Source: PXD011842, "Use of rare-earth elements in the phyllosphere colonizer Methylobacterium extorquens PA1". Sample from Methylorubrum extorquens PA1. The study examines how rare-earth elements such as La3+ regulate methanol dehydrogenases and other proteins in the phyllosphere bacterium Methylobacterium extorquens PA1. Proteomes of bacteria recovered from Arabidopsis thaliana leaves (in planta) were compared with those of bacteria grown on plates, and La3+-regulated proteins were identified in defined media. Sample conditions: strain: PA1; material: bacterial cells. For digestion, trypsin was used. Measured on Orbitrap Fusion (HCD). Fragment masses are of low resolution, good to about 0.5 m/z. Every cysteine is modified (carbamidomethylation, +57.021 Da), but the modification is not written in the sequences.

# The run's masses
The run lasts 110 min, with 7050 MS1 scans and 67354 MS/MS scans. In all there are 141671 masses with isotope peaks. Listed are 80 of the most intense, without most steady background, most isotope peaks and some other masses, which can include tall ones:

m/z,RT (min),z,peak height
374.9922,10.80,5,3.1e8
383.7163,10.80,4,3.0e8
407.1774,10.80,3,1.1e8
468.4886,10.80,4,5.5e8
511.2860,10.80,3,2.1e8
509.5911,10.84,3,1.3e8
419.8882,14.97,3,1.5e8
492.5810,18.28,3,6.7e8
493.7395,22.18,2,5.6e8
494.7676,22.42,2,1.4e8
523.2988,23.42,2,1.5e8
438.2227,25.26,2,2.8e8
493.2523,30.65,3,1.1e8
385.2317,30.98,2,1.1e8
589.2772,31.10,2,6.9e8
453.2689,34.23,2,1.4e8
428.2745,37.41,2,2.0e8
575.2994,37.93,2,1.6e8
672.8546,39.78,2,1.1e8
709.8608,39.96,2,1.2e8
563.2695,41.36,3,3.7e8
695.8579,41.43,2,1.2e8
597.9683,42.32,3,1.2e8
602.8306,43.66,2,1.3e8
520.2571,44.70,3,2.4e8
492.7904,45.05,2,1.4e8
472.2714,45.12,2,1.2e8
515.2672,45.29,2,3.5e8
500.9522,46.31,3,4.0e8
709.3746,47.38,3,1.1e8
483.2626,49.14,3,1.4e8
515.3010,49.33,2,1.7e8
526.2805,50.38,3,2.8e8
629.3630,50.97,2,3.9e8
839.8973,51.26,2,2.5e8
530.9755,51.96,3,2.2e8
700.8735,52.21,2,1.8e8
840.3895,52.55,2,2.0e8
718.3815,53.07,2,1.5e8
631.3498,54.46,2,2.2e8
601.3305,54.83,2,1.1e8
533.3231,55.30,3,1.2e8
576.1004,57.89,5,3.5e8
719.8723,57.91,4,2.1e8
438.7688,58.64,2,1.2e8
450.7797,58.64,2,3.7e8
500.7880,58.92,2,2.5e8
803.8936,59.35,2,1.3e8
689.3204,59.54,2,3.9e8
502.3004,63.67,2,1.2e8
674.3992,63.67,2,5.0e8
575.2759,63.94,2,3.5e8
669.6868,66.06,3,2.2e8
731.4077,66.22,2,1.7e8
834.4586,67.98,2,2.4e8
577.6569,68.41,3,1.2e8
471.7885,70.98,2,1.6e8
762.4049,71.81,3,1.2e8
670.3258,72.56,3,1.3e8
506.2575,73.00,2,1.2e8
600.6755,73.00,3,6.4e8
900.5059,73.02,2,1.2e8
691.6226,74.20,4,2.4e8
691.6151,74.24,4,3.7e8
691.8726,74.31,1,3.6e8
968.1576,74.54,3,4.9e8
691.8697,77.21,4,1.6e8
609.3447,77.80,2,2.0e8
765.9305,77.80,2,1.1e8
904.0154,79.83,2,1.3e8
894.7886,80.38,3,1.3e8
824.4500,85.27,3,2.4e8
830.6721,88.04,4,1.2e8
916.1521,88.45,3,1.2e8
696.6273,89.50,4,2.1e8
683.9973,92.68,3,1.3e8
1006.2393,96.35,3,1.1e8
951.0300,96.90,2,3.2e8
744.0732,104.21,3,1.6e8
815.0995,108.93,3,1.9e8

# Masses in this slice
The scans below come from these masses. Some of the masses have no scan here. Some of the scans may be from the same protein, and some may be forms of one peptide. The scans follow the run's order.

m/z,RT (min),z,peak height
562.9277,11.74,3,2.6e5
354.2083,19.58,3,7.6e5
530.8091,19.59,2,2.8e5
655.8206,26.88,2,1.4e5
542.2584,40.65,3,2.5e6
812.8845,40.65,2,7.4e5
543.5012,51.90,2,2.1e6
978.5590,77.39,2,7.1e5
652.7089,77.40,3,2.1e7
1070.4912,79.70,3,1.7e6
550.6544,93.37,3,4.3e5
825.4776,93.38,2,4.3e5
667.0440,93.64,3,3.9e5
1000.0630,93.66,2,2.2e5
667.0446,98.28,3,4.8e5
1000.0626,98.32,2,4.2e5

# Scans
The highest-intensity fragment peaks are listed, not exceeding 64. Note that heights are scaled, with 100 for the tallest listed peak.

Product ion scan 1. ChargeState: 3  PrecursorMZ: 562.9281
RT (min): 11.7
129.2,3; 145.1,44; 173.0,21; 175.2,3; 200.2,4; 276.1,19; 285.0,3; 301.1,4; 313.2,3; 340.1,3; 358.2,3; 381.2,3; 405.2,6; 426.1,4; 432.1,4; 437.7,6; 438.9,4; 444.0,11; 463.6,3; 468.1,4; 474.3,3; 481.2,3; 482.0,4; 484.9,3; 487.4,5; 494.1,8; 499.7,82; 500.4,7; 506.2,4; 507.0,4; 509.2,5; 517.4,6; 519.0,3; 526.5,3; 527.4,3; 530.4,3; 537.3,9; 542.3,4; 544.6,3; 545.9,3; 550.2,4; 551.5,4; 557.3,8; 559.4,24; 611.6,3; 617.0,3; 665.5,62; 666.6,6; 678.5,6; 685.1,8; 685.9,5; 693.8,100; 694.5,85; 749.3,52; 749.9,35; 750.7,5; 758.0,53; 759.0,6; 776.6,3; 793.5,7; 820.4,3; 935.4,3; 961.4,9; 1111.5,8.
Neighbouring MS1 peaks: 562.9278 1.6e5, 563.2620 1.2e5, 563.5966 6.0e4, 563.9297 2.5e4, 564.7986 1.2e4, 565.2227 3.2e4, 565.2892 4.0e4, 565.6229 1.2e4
Assignments:
mz,ion
175.2,y1 +R
276.1,y2 +T
405.2,y3 +E
506.2,y4 +T
961.4,y9
481.2,y9^2
559.4,y10^2 +R
617.0,y11^2 +D
665.5,y12^2 +P
444.0,y12^3
693.8,y13^2 +G
758.0,y14^2 +Q
793.5,y15^2 +A
173.0,b2 +TA
301.1,b3 +Q
358.2,b4 +G
145.1,a2
542.3,a6
685.1,y13-H2O^2 or y13-NH3^2
Likeliest peptide: TAQGPDRPGEDGTETR
Estimated confidence: 99%
Protein: PBP1A family penicillin-binding protein (KEC54_03840, A0AAX3WGP0, Methylorubrum extorquens)

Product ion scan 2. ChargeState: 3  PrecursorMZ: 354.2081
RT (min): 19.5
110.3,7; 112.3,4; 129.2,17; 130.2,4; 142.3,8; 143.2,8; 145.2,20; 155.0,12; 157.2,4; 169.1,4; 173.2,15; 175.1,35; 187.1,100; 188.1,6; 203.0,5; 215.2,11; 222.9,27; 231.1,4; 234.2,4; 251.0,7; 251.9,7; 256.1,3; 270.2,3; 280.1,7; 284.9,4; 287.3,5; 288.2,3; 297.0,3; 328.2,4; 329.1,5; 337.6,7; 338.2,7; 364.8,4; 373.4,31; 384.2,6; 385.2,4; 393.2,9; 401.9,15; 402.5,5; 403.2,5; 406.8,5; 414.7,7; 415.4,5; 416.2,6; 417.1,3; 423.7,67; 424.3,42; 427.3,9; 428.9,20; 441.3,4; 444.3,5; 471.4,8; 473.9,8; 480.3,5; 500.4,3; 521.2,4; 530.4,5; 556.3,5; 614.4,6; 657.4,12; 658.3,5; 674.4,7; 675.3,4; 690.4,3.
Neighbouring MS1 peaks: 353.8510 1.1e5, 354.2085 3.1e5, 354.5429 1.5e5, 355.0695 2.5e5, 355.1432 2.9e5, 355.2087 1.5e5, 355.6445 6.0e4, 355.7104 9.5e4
Assignments:
mz,ion
175.1,y1 +R
444.3,y3 +IR
222.9,y3^2
674.4,y5 +TE
373.4,y6^2 +A
423.7,y7^2 +T
215.2,b2 +TL
427.3,y3-NH3
657.4,y5-NH3
187.1,a2
658.3,y5-NH3 isotope
Likeliest peptide: TLTATEIRR
Estimated confidence: 99%
Protein: MucR family transcriptional regulator (KEC54_00640, A0AAX3WF34, Methylorubrum extorquens)

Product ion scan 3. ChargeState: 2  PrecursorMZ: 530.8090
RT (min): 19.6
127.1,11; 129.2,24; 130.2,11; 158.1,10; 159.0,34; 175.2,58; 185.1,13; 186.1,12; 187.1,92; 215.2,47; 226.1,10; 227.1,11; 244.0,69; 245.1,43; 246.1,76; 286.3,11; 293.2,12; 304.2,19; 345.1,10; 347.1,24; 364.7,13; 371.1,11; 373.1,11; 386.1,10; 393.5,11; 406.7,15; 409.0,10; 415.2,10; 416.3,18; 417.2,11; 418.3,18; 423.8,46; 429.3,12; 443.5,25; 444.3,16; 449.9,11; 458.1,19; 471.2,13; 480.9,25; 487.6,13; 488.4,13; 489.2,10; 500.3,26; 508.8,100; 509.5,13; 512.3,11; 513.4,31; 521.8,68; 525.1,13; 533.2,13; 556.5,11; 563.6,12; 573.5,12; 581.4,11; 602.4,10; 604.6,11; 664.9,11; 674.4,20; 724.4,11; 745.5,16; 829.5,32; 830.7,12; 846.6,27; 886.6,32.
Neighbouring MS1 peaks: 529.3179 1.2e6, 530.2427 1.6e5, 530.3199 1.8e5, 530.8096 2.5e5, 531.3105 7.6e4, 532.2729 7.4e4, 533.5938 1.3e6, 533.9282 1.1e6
The same neutral mass as scan 2, in a different charge state and at about the same time. The peaks in common include that scan's b2, y1, y3, y5 and y7^2.
Assignments:
mz,ion
175.2,y1 +R
444.3,y3 +IR
573.5,y4 +E
674.4,y5 +T
745.5,y6 +A
846.6,y7 +T
423.8,y7^2
215.2,b2 +TL
488.4,b5 +TAT
886.6,b8 +EIR
158.1,y1-NH3
829.5,y7-NH3
187.1,a2
521.8,precursor-H2O^2
830.7,y7-NH3 isotope
Likeliest peptide: TLTATEIRR
Estimated confidence: 99%
Protein: MucR family transcriptional regulator (KEC54_00640, A0AAX3WF34, Methylorubrum extorquens)

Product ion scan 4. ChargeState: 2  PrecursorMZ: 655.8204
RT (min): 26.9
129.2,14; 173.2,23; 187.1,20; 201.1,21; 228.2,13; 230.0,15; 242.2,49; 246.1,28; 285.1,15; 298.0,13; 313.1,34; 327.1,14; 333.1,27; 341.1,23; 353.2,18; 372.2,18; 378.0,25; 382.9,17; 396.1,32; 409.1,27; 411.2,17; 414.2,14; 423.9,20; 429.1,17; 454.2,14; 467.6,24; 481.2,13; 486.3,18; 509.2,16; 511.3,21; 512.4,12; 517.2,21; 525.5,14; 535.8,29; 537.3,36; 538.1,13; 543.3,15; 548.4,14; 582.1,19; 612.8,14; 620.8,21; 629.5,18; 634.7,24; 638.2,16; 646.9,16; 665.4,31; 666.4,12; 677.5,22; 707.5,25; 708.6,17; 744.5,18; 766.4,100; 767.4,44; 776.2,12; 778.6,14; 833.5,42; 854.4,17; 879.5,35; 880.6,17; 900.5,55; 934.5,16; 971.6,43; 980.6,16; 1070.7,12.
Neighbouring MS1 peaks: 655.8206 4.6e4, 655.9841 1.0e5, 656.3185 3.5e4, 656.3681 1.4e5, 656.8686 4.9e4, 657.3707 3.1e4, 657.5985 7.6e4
Assignments:
mz,ion
246.1,y2 +AR
409.1,y3 +Y
537.3,y4 +Q
665.4,y5 +Q
766.4,y6 +T
879.5,y7 +I
980.6,y8 +T
187.1,b2 +EG
228.2,y2-H2O
313.1,b4-H2O
414.2,b5-H2O
646.9,precursor-H2O^2
666.4,y5 isotope
767.4,y6 isotope
880.6,y7 isotope
Likeliest peptide: EGGSTITQQYAR
Estimated confidence: 99%
Protein: PBP1A family penicillin-binding protein (KEC54_03840, A0AAX3WGP0, Methylorubrum extorquens)

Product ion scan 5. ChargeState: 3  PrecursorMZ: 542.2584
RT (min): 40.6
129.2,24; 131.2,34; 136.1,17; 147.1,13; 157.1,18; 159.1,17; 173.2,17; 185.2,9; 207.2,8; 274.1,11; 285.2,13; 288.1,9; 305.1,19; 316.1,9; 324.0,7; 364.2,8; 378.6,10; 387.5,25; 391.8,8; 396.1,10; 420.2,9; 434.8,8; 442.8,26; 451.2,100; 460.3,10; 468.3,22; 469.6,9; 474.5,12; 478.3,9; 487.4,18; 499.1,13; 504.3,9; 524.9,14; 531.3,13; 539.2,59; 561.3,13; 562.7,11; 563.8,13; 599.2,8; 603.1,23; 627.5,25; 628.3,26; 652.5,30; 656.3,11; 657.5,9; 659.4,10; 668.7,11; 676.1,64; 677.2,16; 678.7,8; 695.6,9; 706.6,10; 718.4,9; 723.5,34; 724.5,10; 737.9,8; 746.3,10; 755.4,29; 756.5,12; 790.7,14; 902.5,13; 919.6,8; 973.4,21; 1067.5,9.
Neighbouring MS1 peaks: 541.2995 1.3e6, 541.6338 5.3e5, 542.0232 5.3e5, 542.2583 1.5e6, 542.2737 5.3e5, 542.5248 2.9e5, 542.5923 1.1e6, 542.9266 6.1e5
Assignments:
mz,ion
147.1,y1 +K
305.1,y3 +GT
468.3,y4 +Y
539.2,y5 +A
652.5,y6 +I
723.5,y7 +A
1067.5,y10 +SEQ
603.1,y11^2 +H
676.1,y12^2 +F
755.4,y14^2 +GT
504.3,y14^3
173.2,b2 +N(+0.98)G
274.1,b3 +T
902.5,b8
973.4,b9 +A
487.4,b9^2
129.2,y1-H2O
628.3,b6-NH3
442.8,b8-H2O^2
136.1,Imm-Y
724.5,y7 isotope
Likeliest peptide: N(+0.98)GTFHSEQAIAYGTK
Estimated confidence: 98%
Protein: Succinate--CoA ligase [ADP-forming] subunit alpha (sucD, A0AAX3WME1, Methylorubrum extorquens)

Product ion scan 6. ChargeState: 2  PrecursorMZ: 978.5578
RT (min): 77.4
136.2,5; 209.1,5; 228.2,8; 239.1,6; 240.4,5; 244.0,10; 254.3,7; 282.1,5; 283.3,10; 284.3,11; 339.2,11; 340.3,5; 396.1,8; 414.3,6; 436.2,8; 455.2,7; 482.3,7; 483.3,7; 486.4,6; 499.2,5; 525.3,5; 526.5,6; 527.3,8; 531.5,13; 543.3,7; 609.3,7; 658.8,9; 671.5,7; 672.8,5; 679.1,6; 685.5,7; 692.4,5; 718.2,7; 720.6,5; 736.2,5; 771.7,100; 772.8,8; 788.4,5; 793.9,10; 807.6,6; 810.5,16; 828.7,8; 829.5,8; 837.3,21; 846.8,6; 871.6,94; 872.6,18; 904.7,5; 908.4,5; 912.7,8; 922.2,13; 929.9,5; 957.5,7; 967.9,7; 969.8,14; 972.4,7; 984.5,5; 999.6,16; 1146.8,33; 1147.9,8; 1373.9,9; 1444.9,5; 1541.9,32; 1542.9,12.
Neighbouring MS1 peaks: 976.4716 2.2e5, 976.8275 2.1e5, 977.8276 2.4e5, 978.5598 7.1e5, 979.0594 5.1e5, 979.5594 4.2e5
Assignments:
mz,ion
531.5,y5
871.6,y9
436.2,y9^2
999.6,y10 +K
1146.8,y11 +F
1373.9,y13 +NI
1444.9,y14 +A
1541.9,y15 +P
771.7,y15^2
837.3,y16^2 +M
922.2,y18^2 +GI
284.3,b3 +IGI
810.5,b8
957.5,b9 +F
969.8,precursor-H2O^2
872.6,y9 isotope
1147.9,y11 isotope
1542.9,y15 isotope
Likeliest peptide: IGIMPANIFKPGSVGIVSR
Estimated confidence: 99%
Protein: Succinate--CoA ligase [ADP-forming] subunit alpha (sucD, A0AAX3WME1, Methylorubrum extorquens)

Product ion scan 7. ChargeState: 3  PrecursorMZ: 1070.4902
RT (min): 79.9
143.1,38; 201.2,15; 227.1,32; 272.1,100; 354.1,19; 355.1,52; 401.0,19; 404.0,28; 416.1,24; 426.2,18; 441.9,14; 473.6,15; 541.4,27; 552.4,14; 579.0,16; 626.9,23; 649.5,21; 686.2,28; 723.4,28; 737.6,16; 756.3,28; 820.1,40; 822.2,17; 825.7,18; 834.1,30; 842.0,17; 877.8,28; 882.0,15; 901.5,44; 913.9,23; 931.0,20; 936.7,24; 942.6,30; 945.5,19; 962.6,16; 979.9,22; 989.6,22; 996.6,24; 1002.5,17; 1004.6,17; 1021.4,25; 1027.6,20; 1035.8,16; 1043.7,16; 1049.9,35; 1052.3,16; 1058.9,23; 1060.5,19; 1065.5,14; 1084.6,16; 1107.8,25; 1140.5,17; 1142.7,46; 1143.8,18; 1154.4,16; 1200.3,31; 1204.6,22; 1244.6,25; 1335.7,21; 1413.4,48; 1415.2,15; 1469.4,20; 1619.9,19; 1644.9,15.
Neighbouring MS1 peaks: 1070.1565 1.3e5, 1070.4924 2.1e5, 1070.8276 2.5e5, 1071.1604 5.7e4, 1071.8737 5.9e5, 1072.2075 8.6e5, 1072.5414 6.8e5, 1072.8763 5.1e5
Assignments: none made
Likeliest peptide: no reliable match

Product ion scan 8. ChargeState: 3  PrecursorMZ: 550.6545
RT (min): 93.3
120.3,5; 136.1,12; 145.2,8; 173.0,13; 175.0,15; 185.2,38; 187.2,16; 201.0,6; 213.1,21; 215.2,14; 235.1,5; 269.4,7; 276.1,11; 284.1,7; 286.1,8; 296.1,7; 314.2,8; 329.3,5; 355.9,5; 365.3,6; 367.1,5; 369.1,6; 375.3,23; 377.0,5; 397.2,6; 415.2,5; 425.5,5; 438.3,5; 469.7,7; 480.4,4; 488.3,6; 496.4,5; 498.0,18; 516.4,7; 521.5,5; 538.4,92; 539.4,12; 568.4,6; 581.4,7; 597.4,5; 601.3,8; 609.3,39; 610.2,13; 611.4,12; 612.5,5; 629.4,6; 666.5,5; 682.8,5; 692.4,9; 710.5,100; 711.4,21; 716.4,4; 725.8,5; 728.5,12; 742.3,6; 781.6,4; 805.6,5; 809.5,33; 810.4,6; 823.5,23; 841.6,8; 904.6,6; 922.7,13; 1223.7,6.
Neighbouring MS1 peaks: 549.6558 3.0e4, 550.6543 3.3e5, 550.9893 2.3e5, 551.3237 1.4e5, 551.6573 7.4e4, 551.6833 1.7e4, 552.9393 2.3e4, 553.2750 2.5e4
Assignments:
mz,ion
175.0,y1 +R
276.1,y2 +T
375.3,y3 +V
538.4,y4 +Y
609.3,y5 +A
710.5,y6 +T
809.5,y7 +V
922.7,y8 +I
1223.7,y11 +ATE
213.1,b2 +LV
314.2,b3 +T
728.5,b7
841.6,b8 +I
692.4,y6-H2O
904.6,y8-H2O
480.4,b5-H2O
581.4,b6-H2O
823.5,b8-H2O
185.2,a2
136.1,Imm-Y
539.4,y4 isotope
610.2,y5 isotope
711.4,y6 isotope
810.4,y7 isotope
Likeliest peptide: LVTLATEIVTAYVTR
Estimated confidence: 99%
Protein: MucR family transcriptional regulator (KEC54_00640, A0AAX3WF34, Methylorubrum extorquens)

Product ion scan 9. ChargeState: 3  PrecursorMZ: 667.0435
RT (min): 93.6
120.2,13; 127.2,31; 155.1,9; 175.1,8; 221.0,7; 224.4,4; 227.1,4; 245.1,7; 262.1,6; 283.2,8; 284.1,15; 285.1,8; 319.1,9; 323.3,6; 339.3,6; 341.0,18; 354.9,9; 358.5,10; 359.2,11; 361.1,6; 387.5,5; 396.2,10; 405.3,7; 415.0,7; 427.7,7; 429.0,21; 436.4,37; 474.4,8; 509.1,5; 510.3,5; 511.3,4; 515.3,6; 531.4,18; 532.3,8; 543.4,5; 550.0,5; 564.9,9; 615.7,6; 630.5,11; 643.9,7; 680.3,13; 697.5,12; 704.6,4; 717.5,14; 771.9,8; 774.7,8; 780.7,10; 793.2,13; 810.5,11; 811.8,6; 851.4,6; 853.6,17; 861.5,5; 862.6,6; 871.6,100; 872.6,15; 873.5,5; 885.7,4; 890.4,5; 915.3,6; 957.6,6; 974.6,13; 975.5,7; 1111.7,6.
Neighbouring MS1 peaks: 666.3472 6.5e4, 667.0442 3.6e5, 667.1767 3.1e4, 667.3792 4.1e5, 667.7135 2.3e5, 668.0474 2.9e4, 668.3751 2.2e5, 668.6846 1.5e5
Against scan 6, the neutral mass is about 43.01 Da heavier. The peaks in common include that scan's b8, b9, y5, y9 and y9^2. Shifted by that mass, divided by the ion's charge: that scan's y15^2 to 793.2.
Assignments:
mz,ion
175.1,y1 +R
262.1,y2 +S
361.1,y3 +V
474.4,y4 +I
531.4,y5 +G
630.5,y6 +V
717.5,y7 +S
359.2,y7^2
871.6,y9 +PG
436.4,y9^2
793.2,y15^2
915.3,y17^2 +IM
697.5,b7
810.5,b8 +I
957.6,b9 +F
564.9,b10^2 +K(+43.01)
853.6,y9-H2O
680.3,b7-NH3
120.2,Imm-F
532.3,y5 isotope
872.6,y9 isotope
Likeliest peptide: IGIMPANIFK(+43.01)PGSVGIVSR
Estimated confidence: 90%
Protein: Succinate--CoA ligase [ADP-forming] subunit alpha (sucD, A0AAX3WME1, Methylorubrum extorquens)

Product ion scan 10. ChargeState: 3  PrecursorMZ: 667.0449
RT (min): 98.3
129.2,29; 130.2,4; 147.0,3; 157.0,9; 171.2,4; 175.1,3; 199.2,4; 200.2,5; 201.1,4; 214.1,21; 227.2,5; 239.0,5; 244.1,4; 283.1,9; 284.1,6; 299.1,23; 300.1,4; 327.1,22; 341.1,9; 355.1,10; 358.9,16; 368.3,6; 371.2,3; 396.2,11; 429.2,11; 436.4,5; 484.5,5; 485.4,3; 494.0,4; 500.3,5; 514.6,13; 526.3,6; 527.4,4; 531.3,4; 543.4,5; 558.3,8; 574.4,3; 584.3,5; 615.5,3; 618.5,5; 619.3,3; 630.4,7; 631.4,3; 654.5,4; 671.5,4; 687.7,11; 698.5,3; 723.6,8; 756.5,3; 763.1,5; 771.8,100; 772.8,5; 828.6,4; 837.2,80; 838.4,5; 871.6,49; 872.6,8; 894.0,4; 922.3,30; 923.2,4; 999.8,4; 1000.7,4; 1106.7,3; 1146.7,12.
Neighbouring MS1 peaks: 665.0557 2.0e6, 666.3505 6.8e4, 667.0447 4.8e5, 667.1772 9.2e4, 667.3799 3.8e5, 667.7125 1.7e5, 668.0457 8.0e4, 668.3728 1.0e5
The same precursor as scan 9, but 5 min later. A modification may sit on another residue here, which would move the fragments between the two sites. Recurring here: scan 9's y1, y5, y9 and y9^2.
Assignments:
mz,ion
175.1,y1 +R
531.3,y5
871.6,y9
436.4,y9^2
500.3,y10^2 +K
1146.7,y11 +F
687.7,y13^2 +NI
771.8,y15^2 +PA
514.6,y15^3
837.2,y16^2 +M
558.3,y16^3
922.3,y18^2 +GI
157.0,b1 +(+43.01)-I
214.1,b2 +G
327.1,b3 +I
244.1,y2-H2O
756.5,y8-H2O
129.2,a1
299.1,a3
872.6,y9 isotope
Likeliest peptide: (+43.01)-IGIMPANIFKPGSVGIVSR
Estimated confidence: 85%
Protein: Succinate--CoA ligase [ADP-forming] subunit alpha (sucD, A0AAX3WME1, Methylorubrum extorquens)

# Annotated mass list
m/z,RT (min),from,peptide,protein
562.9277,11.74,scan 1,TAQGPDRPGEDGTETR,PBP1A family penicillin-binding protein (A0AAX3WGP0)
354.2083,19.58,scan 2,TLTATEIRR,MucR family transcriptional regulator (A0AAX3WF34)
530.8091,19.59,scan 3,TLTATEIRR,MucR family transcriptional regulator (A0AAX3WF34)
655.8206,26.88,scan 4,EGGSTITQQYAR,PBP1A family penicillin-binding protein (A0AAX3WGP0)
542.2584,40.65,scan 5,N(+0.98)GTFHSEQAIAYGTK,sucD
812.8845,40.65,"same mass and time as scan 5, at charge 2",N(+0.98)GTFHSEQAIAYGTK,sucD
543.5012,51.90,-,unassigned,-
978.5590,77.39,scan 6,IGIMPANIFKPGSVGIVSR,sucD
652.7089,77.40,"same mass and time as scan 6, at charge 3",IGIMPANIFKPGSVGIVSR,sucD
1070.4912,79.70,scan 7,unassigned,-
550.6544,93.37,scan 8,LVTLATEIVTAYVTR,MucR family transcriptional regulator (A0AAX3WF34)
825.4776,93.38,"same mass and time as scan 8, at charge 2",LVTLATEIVTAYVTR,MucR family transcriptional regulator (A0AAX3WF34)
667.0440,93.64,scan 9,IGIMPANIFK(+43.01)PGSVGIVSR,sucD
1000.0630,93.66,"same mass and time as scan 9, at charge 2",IGIMPANIFK(+43.01)PGSVGIVSR,sucD
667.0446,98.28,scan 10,(+43.01)-IGIMPANIFKPGSVGIVSR,sucD
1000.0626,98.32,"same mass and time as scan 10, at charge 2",(+43.01)-IGIMPANIFKPGSVGIVSR,sucD

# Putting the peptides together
- Scans 1 and 4: 2 peptides of PBP1A family penicillin-binding protein (KEC54_03840, A0AAX3WGP0, Methylorubrum extorquens). These scans cover residues 2-17 and 225-236 of its 830 residues.
- Scans 2, 3 and 8: 2 peptides of MucR family transcriptional regulator (KEC54_00640, A0AAX3WF34, Methylorubrum extorquens). These scans cover residues 11-25 and 60-68 of its 186 residues.
- Scans 5, 6, 9 and 10: 2 peptides of Succinate--CoA ligase [ADP-forming] subunit alpha (sucD, A0AAX3WME1, Methylorubrum extorquens). These scans cover residues 20-34 and 135-153 of its 295 residues.